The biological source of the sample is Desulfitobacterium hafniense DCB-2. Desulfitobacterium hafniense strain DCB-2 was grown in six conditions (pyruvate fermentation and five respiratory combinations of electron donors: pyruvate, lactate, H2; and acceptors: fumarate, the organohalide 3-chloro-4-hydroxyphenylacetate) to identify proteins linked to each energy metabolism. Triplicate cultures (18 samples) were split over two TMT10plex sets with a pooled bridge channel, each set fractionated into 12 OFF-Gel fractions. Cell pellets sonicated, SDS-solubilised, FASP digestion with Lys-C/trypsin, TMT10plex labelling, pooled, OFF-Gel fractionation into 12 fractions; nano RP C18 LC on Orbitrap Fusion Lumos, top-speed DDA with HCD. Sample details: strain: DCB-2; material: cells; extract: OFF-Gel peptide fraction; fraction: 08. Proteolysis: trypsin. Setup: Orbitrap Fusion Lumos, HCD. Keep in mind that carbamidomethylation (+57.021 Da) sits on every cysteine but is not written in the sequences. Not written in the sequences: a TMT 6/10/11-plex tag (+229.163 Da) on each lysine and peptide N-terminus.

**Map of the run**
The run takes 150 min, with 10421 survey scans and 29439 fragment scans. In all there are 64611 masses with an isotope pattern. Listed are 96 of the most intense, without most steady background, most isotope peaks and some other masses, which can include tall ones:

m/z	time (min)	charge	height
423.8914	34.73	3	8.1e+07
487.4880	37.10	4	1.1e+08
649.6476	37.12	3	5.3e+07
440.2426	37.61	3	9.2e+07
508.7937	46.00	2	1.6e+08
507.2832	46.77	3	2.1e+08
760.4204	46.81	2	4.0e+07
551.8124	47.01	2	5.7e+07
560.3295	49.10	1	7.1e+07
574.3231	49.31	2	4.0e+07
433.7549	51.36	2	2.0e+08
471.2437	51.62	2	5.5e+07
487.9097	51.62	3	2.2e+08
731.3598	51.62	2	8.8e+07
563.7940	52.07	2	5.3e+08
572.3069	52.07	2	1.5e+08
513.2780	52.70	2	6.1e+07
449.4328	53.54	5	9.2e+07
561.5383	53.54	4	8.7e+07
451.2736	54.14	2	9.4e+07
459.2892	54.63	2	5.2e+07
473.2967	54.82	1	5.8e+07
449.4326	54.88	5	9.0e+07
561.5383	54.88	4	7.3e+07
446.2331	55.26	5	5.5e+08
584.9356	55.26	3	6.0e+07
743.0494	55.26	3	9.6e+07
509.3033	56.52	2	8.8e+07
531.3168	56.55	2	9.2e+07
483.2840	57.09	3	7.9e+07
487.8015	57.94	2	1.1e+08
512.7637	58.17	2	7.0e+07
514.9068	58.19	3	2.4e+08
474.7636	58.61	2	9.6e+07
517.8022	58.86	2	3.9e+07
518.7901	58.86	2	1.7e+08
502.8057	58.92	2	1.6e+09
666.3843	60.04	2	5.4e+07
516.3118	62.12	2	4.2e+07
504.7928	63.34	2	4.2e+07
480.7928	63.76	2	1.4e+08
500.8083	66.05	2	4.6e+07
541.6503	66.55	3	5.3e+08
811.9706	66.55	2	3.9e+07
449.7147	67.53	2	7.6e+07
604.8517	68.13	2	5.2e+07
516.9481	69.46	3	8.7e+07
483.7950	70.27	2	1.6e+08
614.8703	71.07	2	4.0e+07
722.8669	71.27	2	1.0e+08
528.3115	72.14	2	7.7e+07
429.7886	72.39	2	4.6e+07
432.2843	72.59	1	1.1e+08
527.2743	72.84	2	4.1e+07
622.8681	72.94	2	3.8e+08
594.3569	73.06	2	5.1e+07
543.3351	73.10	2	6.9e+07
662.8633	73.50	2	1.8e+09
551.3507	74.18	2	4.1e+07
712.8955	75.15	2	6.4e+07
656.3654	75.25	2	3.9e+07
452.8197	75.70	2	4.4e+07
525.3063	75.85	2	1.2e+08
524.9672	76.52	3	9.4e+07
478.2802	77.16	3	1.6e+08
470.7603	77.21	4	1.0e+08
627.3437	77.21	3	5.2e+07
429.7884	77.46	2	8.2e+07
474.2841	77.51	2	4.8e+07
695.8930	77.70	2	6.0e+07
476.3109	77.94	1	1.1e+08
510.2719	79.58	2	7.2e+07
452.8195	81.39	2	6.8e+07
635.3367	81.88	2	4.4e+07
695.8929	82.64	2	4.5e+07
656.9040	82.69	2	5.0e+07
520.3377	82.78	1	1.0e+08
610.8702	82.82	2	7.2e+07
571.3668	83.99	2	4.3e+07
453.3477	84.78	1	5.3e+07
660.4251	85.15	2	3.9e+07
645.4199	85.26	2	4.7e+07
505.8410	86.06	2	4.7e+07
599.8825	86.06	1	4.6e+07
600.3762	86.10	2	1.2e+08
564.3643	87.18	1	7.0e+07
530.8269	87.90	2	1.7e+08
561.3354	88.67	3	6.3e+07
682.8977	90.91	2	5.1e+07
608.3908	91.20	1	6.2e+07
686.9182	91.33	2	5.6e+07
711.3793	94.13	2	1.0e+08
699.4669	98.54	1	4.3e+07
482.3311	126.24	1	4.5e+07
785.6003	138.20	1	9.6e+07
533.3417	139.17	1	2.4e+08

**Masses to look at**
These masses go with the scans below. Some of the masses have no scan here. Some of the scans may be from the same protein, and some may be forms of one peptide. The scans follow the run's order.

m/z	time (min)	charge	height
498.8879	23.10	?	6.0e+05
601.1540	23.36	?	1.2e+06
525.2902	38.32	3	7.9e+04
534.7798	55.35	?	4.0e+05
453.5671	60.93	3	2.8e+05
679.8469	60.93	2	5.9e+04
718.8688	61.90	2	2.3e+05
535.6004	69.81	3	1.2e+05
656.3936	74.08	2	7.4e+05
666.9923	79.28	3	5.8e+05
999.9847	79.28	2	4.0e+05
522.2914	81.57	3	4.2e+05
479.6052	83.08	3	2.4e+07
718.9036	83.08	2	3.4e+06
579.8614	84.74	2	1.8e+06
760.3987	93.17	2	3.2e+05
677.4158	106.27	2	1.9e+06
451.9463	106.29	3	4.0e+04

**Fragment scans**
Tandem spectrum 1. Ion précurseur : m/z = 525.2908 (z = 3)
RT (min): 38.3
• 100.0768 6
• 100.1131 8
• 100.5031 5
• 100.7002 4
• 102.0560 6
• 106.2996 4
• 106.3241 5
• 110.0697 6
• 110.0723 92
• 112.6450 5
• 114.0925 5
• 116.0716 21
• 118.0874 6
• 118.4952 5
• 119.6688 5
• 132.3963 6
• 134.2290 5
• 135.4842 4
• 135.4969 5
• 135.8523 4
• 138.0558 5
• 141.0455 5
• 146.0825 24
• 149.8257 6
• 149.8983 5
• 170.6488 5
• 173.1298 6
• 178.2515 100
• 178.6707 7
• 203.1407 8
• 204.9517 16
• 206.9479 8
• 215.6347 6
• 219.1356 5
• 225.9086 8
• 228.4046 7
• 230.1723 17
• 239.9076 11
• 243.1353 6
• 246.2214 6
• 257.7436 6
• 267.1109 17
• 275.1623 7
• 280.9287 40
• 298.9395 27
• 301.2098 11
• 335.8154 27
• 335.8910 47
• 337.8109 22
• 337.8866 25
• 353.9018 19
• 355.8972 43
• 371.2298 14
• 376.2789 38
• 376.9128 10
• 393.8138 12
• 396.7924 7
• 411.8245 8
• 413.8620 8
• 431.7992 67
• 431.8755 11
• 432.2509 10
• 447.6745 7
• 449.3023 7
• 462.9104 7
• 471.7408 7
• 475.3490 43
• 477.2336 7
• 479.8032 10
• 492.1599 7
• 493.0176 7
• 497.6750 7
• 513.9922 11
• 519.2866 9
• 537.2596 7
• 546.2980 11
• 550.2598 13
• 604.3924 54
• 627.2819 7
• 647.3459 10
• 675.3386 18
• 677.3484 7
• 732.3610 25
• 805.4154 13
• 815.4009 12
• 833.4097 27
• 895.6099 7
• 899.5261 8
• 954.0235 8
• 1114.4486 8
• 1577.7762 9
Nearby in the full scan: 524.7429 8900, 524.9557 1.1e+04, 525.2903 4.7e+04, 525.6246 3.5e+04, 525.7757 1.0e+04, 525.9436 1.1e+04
Fragment assignments: 376.28 y1 +K; 475.35 y2 +V; 604.39 y3 +E; 371.23 y4++ +H; 899.53 y6 +GT; 301.21 b1 +A; 432.25 b2 +M; 546.30 b3 +N; 675.34 b4 +E; 732.36 b5 +G; 833.41 b6 +T; 550.26 b8++ +HE; 815.40 b6-H2O; 647.35 a4; 805.42 a6; 519.29 prec-H2O+++; 102.06 imm E; 110.07 imm H; 230.17 cleaved tag
ID: AMNEGTHEVK
Estimated confidence: 99%
Source protein: Methyl-accepting chemotaxis sensory transducer (Dhaf_2112, B8FS10)

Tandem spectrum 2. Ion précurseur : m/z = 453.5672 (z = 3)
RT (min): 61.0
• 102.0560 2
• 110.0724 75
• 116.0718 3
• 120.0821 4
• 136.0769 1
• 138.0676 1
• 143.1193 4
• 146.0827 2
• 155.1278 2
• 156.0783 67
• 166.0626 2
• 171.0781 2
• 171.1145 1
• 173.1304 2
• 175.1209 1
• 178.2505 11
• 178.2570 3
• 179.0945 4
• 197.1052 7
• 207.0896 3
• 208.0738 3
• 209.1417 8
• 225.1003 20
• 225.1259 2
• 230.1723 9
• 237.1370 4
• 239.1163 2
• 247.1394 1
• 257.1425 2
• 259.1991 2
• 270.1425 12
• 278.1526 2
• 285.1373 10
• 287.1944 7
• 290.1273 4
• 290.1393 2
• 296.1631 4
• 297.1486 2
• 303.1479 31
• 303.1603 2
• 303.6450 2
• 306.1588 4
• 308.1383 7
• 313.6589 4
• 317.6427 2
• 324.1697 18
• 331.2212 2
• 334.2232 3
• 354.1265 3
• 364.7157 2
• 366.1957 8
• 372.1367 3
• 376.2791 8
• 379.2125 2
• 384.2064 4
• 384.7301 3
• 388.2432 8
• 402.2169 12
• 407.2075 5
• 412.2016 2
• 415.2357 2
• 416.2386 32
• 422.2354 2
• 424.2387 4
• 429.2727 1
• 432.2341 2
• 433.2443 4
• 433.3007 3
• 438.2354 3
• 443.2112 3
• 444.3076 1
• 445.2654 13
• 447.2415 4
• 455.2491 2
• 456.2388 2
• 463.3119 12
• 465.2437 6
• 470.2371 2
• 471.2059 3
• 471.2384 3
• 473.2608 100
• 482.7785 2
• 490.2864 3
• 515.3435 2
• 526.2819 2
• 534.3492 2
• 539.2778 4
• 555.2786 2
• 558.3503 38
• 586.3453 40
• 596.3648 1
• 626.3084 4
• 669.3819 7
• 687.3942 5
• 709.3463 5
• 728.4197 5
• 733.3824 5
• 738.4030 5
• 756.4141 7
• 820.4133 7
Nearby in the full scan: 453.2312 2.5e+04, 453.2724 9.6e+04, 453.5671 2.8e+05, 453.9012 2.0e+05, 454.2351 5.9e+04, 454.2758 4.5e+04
Fragment assignments: 156.08 y1 +H; 303.15 y2 +F; 402.22 y3 +V; 539.28 y4 +H; 270.14 y4++; 626.31 y5 +S; 313.66 y5++; 287.19 b1 +G; 416.24 b2 +E; 473.26 b3 +G; 586.35 b4 +I; 733.38 b5 +M(+15.99); 820.41 b6 +S; 138.07 y1-H2O; 285.14 y2-H2O; 384.21 y3-H2O; 709.35 y6-CH4SO; 455.25 b3-H2O; 669.38 b5-CH4SO; 756.41 b6-CH4SO; 470.24 b7-H2O++; 259.20 a1; 388.24 a2; 445.27 a3; 558.35 a4; 432.23 prec-CH4SO+++; 143.12 int(GI-CO); 171.11 int(GI); 197.11 int(SH-CO); 207.09 int(SH-H2O); 209.14 int(HV-CO); 225.10 int(SH); 237.14 int(HV); 306.16 int(SHV-H2O); 324.17 int(SHV); 354.13 int(M(+15.99)SH-H2O); 372.14 int(M(+15.99)SH); 471.21 int(M(+15.99)SHV); 471.24 int(SHVF); 102.06 imm E; 110.07 imm H; 120.08 imm F; 230.17 cleaved tag
ID: GEGIM(+15.99)SHVFH
Estimated confidence: 99%
Source protein: Large ribosomal subunit assembly factor BipA (bipA, B8FWE0)

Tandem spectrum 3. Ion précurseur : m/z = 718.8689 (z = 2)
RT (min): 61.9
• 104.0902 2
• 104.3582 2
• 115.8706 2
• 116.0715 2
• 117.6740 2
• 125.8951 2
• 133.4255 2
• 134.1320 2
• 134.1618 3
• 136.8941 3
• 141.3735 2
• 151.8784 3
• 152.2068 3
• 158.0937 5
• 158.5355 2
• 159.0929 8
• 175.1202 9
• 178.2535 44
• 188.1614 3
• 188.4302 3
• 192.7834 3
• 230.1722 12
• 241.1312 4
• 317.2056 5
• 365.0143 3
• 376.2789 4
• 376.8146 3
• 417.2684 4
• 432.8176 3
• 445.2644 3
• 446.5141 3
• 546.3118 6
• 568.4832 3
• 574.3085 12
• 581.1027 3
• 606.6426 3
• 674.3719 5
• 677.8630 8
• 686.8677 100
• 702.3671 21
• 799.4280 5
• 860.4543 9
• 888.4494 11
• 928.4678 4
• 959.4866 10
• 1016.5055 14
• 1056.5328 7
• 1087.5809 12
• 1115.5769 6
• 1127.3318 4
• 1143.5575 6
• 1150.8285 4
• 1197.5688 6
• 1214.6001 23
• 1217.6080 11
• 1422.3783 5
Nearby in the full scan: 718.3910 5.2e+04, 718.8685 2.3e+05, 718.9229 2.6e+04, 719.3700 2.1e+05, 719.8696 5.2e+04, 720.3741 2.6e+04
Fragment assignments: 175.12 y1 +R; 317.21 b1 +S; 445.26 b2 +Q; 574.31 b3 +E; 702.37 b4 +Q; 888.45 b5 +W; 959.49 b6 +A; 1016.51 b7 +G; 1115.58 b8 +V; 158.09 y1-NH3; 799.43 y7-CH4SO; 928.47 y8-CH4SO; 1056.53 y9-CH4SO; 417.27 a2; 546.31 a3; 674.37 a4; 860.45 a5; 1087.58 a8; 686.87 prec-CH4SO++; 159.09 imm W; 230.17 cleaved tag
ID: SQEQWAGVM(+15.99)R
Estimated confidence: 99%
Source protein: Tryptophanase (tnaA, Q24Q61)

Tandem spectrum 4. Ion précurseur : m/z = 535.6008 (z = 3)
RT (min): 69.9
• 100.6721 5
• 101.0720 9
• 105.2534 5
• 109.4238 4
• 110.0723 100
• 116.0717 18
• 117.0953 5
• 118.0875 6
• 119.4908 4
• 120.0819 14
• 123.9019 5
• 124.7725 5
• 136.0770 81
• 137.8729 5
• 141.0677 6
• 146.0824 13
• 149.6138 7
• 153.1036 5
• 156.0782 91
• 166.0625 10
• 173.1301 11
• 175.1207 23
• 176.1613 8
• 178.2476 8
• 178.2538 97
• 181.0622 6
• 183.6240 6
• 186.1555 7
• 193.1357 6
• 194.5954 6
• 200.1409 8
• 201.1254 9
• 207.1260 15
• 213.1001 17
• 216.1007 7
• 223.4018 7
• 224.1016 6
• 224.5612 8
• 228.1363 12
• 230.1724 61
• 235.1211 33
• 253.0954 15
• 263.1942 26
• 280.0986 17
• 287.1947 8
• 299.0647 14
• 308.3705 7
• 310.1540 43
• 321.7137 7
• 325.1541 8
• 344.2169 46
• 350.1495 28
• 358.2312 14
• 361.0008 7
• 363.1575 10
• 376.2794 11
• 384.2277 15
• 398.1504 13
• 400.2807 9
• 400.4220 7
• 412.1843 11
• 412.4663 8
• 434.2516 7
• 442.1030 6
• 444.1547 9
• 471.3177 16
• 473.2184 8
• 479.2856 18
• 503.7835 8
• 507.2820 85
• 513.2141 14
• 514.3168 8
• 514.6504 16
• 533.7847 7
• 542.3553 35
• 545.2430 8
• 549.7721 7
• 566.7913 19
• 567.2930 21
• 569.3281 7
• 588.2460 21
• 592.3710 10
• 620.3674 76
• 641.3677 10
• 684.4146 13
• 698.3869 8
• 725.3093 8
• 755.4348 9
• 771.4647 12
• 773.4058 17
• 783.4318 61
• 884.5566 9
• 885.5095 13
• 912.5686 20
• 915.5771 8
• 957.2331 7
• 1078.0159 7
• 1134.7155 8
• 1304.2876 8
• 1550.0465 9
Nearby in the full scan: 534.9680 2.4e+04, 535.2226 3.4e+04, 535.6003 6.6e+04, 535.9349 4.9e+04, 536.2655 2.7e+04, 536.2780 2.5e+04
Fragment assignments: 156.08 y1 +H; 213.10 y2 +G; 310.15 y3 +P; 473.22 y4 +Y; 588.25 y5 +D; 725.31 y6 +H; 363.16 y6++; 344.22 b1 +N; 507.28 b2 +Y; 620.37 b3 +L; 783.43 b4 +Y; 566.79 b7++ +PHD; 479.29 a2; 592.37 a3; 755.43 a4; 207.13 int(PH-CO); 235.12 int(PH); 253.10 int(HD); 350.15 int(PHD); 513.21 int(YPHD); 110.07 imm H; 136.08 imm Y; 230.17 cleaved tag; 567.29 b7++ iso1
ID: NYLYPHDYPGH
Estimated confidence: 99%
Source protein: Replication-associated recombination protein A (Dhaf_3583, B8FQR3)

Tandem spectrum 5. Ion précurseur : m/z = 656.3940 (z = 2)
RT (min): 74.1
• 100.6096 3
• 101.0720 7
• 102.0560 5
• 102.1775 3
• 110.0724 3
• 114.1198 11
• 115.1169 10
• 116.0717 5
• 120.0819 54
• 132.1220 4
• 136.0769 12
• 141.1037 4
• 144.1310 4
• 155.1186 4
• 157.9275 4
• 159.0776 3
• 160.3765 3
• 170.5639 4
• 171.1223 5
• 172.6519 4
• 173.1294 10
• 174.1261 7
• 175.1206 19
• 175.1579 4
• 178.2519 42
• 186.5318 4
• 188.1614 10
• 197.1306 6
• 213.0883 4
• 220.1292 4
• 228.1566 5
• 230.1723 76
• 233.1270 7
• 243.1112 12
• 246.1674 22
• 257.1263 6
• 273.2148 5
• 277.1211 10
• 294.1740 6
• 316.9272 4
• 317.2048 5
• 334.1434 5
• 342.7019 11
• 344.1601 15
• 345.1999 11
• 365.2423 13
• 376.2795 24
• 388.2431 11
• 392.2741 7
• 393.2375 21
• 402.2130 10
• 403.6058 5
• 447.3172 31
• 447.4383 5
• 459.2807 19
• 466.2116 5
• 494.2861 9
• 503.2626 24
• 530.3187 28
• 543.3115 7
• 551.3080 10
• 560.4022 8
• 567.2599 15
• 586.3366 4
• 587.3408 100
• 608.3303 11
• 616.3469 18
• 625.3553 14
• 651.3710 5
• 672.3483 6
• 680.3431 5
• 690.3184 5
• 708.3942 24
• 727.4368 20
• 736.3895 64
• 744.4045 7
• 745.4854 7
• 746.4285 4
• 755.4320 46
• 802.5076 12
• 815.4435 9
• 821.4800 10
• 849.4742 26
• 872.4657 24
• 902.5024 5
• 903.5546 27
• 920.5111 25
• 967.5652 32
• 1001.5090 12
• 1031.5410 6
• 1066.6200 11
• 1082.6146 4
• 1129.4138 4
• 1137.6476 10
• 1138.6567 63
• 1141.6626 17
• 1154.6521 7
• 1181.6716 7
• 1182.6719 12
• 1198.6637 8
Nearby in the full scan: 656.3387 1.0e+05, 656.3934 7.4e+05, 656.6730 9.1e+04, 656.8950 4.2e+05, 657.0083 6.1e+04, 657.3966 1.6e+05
Fragment assignments: none
ID: no reliable match

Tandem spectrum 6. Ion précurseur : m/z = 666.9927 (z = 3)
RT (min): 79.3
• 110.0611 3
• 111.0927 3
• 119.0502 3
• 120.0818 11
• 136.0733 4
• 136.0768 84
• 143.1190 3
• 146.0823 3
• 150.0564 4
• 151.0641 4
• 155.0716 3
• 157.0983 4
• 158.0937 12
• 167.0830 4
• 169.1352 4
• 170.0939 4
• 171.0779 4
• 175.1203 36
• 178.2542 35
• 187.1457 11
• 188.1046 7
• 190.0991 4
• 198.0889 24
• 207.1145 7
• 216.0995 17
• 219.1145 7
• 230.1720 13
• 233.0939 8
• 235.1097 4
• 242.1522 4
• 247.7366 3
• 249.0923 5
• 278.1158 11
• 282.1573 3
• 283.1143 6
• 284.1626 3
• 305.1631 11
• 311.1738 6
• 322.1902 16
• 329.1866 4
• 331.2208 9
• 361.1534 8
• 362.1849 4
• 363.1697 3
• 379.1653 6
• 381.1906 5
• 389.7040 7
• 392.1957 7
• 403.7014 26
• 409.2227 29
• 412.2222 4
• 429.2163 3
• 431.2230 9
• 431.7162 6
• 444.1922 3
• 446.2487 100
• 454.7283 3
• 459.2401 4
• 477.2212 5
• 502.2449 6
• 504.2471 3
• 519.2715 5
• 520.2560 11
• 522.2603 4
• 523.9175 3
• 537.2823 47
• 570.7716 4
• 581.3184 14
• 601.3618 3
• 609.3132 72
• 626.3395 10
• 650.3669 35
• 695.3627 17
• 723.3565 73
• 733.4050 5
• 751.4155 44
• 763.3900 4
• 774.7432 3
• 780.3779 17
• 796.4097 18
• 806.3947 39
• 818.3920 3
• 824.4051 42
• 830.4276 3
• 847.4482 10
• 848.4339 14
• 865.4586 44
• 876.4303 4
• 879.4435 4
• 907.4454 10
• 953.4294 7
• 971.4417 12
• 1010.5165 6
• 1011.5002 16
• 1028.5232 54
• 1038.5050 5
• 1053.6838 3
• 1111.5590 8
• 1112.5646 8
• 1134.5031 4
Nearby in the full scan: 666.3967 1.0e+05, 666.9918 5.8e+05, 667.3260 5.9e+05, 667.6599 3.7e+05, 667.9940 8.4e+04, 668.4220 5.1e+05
Fragment assignments: 175.12 y1 +R; 322.19 y2 +F; 409.22 y3 +S; 537.28 y4 +Q; 650.37 y5 +I; 751.42 y6 +T; 865.46 y7 +N; 1028.52 y8 +Y; 331.22 b1 +T; 446.25 b2 +D; 609.31 b3 +Y; 723.36 b4 +N; 824.41 b5 +T; 971.44 b6 +M(+15.99); 1134.50 b7 +Y; 158.09 y1-NH3; 305.16 y2-NH3; 392.20 y3-NH3; 519.27 y4-H2O; 520.26 y4-NH3; 733.41 y6-H2O; 847.45 y7-H2O; 848.43 y7-NH3; 1010.52 y8-H2O; 1011.50 y8-NH3; 1111.56 y9-CH4SO; 806.39 b5-H2O; 907.45 b6-CH4SO; 953.43 b6-H2O; 581.32 a3; 695.36 a4; 796.41 a5; 188.10 int(NT-CO); 198.09 int(NT-H2O); 207.11 int(SF-CO); 216.10 int(NT); 235.11 int(SF); 242.15 int(IQ); 249.09 int(TM(+15.99)); 278.12 int(YN); 311.17 int(NTI-H2O); 329.19 int(NTI); 361.15 int(YNT-H2O); 363.17 int(QSF); 379.17 int(YNT); 120.08 imm F; 136.08 imm Y; 230.17 cleaved tag; 1112.56 y9-CH4SO iso1
ID: TDYNTM(+15.99)YNTIQSFR
Estimated confidence: 99%
Source protein: Flagellar hook-associated protein 2 (Dhaf_4166, B8FTT2)

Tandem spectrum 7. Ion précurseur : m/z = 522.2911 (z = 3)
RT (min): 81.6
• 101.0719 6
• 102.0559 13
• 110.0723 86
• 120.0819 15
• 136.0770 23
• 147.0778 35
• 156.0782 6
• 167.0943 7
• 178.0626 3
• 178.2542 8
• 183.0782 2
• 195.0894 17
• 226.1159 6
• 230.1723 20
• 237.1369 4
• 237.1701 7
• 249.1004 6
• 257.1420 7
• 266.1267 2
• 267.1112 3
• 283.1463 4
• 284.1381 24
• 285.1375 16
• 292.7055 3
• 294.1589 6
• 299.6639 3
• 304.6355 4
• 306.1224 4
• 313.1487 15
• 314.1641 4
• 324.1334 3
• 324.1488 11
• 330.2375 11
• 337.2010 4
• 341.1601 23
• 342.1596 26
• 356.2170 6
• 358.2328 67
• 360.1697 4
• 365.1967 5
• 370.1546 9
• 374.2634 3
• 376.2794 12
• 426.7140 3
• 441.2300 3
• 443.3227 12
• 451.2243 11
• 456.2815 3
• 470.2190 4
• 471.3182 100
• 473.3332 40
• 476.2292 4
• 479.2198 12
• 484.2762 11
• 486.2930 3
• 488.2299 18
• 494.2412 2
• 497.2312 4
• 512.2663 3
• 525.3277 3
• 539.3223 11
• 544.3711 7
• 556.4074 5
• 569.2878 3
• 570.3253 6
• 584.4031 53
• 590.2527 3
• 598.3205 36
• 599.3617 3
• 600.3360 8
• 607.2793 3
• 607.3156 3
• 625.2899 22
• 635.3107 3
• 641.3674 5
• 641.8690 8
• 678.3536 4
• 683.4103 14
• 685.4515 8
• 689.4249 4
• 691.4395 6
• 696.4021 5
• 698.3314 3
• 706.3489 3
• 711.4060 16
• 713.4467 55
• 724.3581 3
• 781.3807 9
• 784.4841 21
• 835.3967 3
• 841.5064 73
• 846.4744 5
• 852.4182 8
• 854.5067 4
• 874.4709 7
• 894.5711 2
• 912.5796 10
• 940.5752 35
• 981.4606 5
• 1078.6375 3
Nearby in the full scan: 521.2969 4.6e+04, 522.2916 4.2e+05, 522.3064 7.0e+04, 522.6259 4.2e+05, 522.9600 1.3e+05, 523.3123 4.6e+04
Fragment assignments: 147.08 y1 +Q; 284.14 y2 +H; 341.16 y3 +G; 488.23 y4 +F; 625.29 y5 +H; 313.15 y5++; 724.36 y6 +V; 781.38 y7 +G; 852.42 y8 +A; 426.71 y8++; 981.46 y9 +E; 358.23 b1 +Q; 471.32 b2 +L; 584.40 b3 +L; 713.45 b4 +E; 784.48 b5 +A; 841.51 b6 +G; 940.58 b7 +V; 539.32 b8++ +H; 641.37 b10++ +FG; 266.13 y2-H2O; 267.11 y2-NH3; 324.13 y3-NH3; 470.22 y4-H2O; 304.64 y5-NH3++; 835.40 y8-NH3; 330.24 a1; 443.32 a2; 556.41 a3; 685.45 a4; 912.58 a7; 167.09 int(GH-CO); 195.09 int(GH); 237.14 int(VH); 257.14 int(HF-CO); 285.14 int(HF); 294.16 int(GVH); 342.16 int(HFG); 365.20 int(AGVH); 441.23 int(GVHF); 479.22 int(HFGH); 101.07 imm Q; 102.06 imm E; 110.07 imm H; 120.08 imm F; 230.17 cleaved tag
ID: QLLEAGVHFGHQ
Estimated confidence: 99%
Source protein: Small ribosomal subunit protein uS2 (rpsB, B8FRG5)

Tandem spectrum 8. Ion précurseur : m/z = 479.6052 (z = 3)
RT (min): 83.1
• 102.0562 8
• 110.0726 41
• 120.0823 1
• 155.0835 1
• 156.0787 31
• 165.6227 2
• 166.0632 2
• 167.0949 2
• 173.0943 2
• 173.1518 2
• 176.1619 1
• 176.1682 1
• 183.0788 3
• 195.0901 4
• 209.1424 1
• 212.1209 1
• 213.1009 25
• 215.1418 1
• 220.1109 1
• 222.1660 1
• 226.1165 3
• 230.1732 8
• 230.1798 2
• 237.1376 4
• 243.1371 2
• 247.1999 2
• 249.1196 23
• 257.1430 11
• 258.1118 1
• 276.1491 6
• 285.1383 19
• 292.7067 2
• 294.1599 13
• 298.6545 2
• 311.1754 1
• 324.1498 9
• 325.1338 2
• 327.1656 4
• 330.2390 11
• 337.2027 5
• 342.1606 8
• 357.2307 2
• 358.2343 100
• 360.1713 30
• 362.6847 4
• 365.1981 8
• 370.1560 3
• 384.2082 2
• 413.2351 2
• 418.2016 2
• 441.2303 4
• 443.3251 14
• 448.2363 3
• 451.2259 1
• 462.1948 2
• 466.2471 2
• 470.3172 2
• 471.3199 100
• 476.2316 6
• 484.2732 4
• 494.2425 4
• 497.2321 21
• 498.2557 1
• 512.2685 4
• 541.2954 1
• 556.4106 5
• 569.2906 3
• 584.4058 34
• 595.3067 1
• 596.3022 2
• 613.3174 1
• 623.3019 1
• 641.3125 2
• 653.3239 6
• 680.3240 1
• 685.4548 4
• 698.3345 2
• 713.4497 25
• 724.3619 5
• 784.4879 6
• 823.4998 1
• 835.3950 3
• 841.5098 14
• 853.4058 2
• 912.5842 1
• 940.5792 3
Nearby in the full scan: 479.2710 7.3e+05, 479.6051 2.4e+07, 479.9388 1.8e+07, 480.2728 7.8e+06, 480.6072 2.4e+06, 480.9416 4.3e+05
Relative to scan 7, this peptide measures about 128.06 Da lighter. Shared peaks include that scan's b1, b2, b3, b4, b5, b6 and b7. Shifted by that mass, divided by the ion's charge: that scan's y2 to 156.08 (y1 here), y3 to 213.10 (y2 here), y4 to 360.17 (y3 here), y5 to 497.23 (y4 here), y5++ to 249.12 (y4++ here).
Fragment assignments: 156.08 y1 +H; 213.10 y2 +G; 360.17 y3 +F; 497.23 y4 +H; 249.12 y4++; 596.30 y5 +V; 298.65 y5++; 653.32 y6 +G; 327.17 y6++; 724.36 y7 +A; 362.68 y7++; 853.41 y8 +E; 285.14 y8+++; 358.23 b1 +Q; 471.32 b2 +L; 584.41 b3 +L; 713.45 b4 +E; 784.49 b5 +A; 841.51 b6 +G; 940.58 b7 +V; 195.09 y2-H2O; 342.16 y3-H2O; 835.40 y8-H2O; 418.20 y8-H2O++; 823.50 b6-H2O; 330.24 a1; 443.33 a2; 556.41 a3; 685.45 a4; 912.58 a7; 209.14 int(VH-CO); 215.14 int(LE-CO); 237.14 int(VH); 243.14 int(LE); 258.11 int(EAG); 294.16 int(GVH); 365.20 int(AGVH); 384.21 int(VHF); 441.23 int(GVHF); 102.06 imm E; 110.07 imm H; 120.08 imm F; 230.17 cleaved tag
ID: QLLEAGVHFGH
Estimated confidence: 99%
Source protein: Small ribosomal subunit protein uS2 (rpsB, B8FRG5)

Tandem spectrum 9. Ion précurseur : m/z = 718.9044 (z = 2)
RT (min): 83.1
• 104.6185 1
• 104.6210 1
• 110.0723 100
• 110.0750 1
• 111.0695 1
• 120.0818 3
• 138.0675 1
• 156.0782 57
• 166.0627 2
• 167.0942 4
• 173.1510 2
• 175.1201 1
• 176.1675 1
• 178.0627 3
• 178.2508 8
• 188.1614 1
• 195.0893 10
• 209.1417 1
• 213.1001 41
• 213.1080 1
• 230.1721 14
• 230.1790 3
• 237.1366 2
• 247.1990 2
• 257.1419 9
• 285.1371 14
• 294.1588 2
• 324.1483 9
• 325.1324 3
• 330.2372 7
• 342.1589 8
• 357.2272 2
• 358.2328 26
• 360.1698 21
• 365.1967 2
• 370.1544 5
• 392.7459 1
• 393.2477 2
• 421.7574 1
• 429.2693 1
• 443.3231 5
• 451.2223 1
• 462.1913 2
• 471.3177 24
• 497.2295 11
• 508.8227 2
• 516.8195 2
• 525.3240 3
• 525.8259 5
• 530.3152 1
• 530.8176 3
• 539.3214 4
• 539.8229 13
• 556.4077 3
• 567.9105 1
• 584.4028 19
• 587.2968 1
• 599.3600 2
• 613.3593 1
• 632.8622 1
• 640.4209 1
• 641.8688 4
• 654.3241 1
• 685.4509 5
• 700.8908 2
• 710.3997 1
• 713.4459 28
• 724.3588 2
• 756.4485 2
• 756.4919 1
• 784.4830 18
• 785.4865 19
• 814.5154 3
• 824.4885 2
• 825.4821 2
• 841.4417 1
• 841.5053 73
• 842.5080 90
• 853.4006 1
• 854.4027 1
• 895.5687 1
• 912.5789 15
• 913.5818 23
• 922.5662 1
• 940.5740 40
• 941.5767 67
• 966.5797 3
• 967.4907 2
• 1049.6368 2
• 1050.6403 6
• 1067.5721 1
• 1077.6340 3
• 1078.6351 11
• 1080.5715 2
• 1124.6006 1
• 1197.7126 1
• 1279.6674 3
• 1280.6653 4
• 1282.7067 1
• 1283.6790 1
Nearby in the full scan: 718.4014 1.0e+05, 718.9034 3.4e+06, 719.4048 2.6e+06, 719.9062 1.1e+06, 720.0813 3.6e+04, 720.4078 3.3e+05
The same neutral mass as scan 8, in a different charge state and at about the same time. The peaks in common include scan 8's b6, b7, y1, y2, y3, y4, y7 and y8.
Fragment assignments: 156.08 y1 +H; 213.10 y2 +G; 360.17 y3 +F; 497.23 y4 +H; 724.36 y7 +AGV; 853.40 y8 +E; 358.23 b1 +Q; 471.32 b2 +L; 584.40 b3 +L; 713.45 b4 +E; 784.48 b5 +A; 841.51 b6 +G; 940.57 b7 +V; 1077.63 b8 +H; 539.32 b8++; 138.07 y1-H2O; 195.09 y2-H2O; 342.16 y3-H2O; 922.57 b7-H2O; 530.32 b8-H2O++; 330.24 a1; 443.32 a2; 556.41 a3; 685.45 a4; 756.49 a5; 912.58 a7; 1049.64 a8; 209.14 int(VH-CO); 237.14 int(VH); 257.14 int(HF-CO); 285.14 int(HF); 294.16 int(GVH); 365.20 int(AGVH); 110.07 imm H; 120.08 imm F; 230.17 cleaved tag
ID: QLLEAGVHFGH
Estimated confidence: 99%
Source protein: Small ribosomal subunit protein uS2 (rpsB, B8FRG5)

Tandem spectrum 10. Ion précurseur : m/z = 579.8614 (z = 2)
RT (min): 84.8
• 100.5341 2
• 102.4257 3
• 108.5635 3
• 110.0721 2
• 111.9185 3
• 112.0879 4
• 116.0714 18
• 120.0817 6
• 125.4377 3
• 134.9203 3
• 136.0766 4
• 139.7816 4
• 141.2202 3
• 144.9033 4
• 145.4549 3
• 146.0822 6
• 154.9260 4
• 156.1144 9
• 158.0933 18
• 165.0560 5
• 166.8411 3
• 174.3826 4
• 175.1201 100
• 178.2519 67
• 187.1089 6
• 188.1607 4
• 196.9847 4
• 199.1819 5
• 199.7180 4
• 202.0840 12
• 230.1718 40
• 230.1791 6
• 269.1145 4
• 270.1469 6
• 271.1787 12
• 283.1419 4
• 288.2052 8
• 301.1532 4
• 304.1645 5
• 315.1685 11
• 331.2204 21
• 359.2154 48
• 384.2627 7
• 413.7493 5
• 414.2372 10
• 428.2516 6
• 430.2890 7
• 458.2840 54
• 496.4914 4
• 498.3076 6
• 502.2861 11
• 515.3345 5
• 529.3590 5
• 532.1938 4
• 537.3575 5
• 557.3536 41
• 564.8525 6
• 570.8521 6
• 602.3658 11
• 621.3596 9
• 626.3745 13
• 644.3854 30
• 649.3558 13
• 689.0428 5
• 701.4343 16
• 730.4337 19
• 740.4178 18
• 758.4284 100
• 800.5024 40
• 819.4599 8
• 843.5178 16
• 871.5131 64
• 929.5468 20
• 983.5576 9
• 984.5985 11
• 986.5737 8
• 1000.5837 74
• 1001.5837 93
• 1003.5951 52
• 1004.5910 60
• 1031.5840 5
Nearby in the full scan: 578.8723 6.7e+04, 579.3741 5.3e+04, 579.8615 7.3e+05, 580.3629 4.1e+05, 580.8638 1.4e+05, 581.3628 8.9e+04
Fragment assignments: 175.12 y1 +R; 288.21 y2 +L; 515.33 y4 +NL; 602.37 y5 +S; 701.43 y6 +V; 800.50 y7 +V; 359.22 b1 +E; 458.28 b2 +V; 557.35 b3 +V; 644.39 b4 +S; 758.43 b5 +N; 871.51 b6 +L; 984.60 b7 +L; 158.09 y1-NH3; 271.18 y2-NH3; 384.26 y3-NH3; 498.31 y4-NH3; 626.37 b4-H2O; 740.42 b5-H2O; 331.22 a1; 430.29 a2; 529.36 a3; 730.43 a5; 843.52 a6; 570.85 prec-H2O++; 187.11 int(VS); 202.08 int(SN); 283.14 int(VSN-H2O); 301.15 int(VSN); 315.17 int(SNL); 414.24 int(VSNL); 428.25 int(SNLL); 112.09 imm R-NH3; 230.17 cleaved tag
ID: EVVSNLLR
Estimated confidence: 99%
Source protein: Cell envelope-related transcriptional attenuator (Dhaf_4100, B8FTL7)

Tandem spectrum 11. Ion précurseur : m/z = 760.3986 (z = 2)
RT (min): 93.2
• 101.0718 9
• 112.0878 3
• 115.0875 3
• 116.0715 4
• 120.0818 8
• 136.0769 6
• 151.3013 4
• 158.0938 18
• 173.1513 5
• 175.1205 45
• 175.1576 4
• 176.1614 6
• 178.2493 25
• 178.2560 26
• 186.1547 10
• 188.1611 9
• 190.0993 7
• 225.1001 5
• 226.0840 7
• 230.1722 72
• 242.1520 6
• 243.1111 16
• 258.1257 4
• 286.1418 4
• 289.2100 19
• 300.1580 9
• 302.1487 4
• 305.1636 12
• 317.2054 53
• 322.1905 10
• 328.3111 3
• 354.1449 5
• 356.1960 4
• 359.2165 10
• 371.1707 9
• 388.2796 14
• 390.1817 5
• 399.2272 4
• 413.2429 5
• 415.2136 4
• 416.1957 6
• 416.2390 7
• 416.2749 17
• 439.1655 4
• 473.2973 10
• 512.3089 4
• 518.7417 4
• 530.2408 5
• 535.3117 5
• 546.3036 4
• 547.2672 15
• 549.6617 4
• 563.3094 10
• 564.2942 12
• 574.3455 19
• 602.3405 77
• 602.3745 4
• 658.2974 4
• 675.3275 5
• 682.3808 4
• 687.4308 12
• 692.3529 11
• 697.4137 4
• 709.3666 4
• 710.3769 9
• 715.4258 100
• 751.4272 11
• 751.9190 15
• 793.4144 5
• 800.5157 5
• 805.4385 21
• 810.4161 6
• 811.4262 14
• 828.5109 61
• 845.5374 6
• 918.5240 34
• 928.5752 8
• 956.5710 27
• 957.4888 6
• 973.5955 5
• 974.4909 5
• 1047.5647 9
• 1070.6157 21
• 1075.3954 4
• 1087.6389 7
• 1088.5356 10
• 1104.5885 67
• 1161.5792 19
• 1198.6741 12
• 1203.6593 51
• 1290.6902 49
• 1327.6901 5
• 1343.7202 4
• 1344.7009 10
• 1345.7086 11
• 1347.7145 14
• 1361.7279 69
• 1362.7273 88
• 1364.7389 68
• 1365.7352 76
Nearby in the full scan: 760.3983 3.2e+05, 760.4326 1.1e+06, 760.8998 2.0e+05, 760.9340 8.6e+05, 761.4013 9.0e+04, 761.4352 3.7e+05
Fragment assignments: 175.12 y1 +R; 546.30 y6; 709.37 y7 +Y; 810.42 y8 +T; 957.49 y9 +F; 1161.58 y11 +GF; 359.22 b1 +E; 416.24 b2 +G; 563.31 b3 +F; 710.38 b4 +F; 811.43 b5 +T; 974.49 b6 +Y; 1088.54 b8 +GG; 158.09 y1-NH3; 302.15 y3-NH3; 793.41 b5-H2O; 535.31 a3; 682.38 a4; 112.09 imm R-NH3; 120.08 imm F; 136.08 imm Y; 230.17 cleaved tag
ID: EGFFTYGGLSGR
Estimated confidence: 90%
Source protein: Tryptophanase (tnaA, Q24Q61)

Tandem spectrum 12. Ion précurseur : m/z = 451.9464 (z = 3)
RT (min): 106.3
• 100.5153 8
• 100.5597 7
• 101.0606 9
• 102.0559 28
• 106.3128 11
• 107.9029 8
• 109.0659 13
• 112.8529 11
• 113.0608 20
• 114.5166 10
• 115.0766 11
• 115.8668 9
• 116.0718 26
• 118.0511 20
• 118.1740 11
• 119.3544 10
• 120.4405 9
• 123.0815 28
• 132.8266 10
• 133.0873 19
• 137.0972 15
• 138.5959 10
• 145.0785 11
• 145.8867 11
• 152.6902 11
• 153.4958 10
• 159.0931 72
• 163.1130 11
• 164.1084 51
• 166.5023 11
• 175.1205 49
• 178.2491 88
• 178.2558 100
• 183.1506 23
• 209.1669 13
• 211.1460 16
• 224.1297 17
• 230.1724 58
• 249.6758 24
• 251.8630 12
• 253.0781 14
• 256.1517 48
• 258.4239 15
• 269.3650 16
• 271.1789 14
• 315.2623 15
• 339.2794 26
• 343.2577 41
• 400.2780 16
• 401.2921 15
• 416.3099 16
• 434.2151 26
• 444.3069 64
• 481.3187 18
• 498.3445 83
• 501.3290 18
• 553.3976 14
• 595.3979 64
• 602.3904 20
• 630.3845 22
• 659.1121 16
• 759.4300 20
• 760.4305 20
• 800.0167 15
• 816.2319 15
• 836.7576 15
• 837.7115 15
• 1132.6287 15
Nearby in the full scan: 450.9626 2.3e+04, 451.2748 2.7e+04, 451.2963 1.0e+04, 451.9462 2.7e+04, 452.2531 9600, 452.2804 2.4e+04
Fragment assignments: 175.12 y1 +R; 401.29 y3 +IL; 498.34 y4 +P; 249.68 y4++; 595.40 y5 +P; 343.26 b1 +I; 444.31 b2 +T; 630.38 b3 +W; 759.43 b4 +E; 271.18 y2-NH3; 481.32 y4-NH3; 315.26 a1; 416.31 a2; 602.39 a3; 102.06 imm E; 159.09 imm W; 230.17 cleaved tag
ID: ITWEPPILR
Estimated confidence: 99%
Source protein: Tryptophanase (tnaA, Q24Q61)

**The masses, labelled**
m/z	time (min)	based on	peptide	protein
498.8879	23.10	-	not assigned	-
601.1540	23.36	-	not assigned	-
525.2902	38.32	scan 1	AMNEGTHEVK	Methyl-accepting chemotaxis sensory transducer (B8FS10)
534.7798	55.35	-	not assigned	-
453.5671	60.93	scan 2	GEGIM(+15.99)SHVFH	bipA
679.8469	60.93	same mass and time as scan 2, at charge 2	GEGIM(+15.99)SHVFH	bipA
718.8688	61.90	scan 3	SQEQWAGVM(+15.99)R	tnaA
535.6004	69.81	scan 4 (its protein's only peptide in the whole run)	NYLYPHDYPGH	Replication-associated recombination protein A (B8FQR3) (rests on one peptide)
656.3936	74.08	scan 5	not assigned	-
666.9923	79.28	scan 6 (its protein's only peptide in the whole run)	TDYNTM(+15.99)YNTIQSFR	Flagellar hook-associated protein 2 (B8FTT2) (rests on one peptide)
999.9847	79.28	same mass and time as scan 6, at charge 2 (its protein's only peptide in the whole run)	TDYNTM(+15.99)YNTIQSFR	Flagellar hook-associated protein 2 (B8FTT2) (rests on one peptide)
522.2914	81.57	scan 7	QLLEAGVHFGHQ	rpsB
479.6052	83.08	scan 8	QLLEAGVHFGH	rpsB
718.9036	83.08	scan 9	QLLEAGVHFGH	rpsB
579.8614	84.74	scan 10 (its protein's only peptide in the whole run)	EVVSNLLR	Cell envelope-related transcriptional attenuator (B8FTL7) (rests on one peptide)
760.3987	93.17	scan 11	EGFFTYGGLSGR	tnaA
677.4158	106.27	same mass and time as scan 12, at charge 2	ITWEPPILR	tnaA
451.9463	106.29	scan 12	ITWEPPILR	tnaA

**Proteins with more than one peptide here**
- Scans 3, 11 and 12: 3 peptides of Tryptophanase (tnaA, Q24Q61). These scans cover residues 64-73, 295-306 and 449-457 of its 467 residues.
- Scans 7, 8 and 9: 2 peptides of Small ribosomal subunit protein uS2 (rpsB, B8FRG5). These scans cover residues 8-19 of its 244 residues.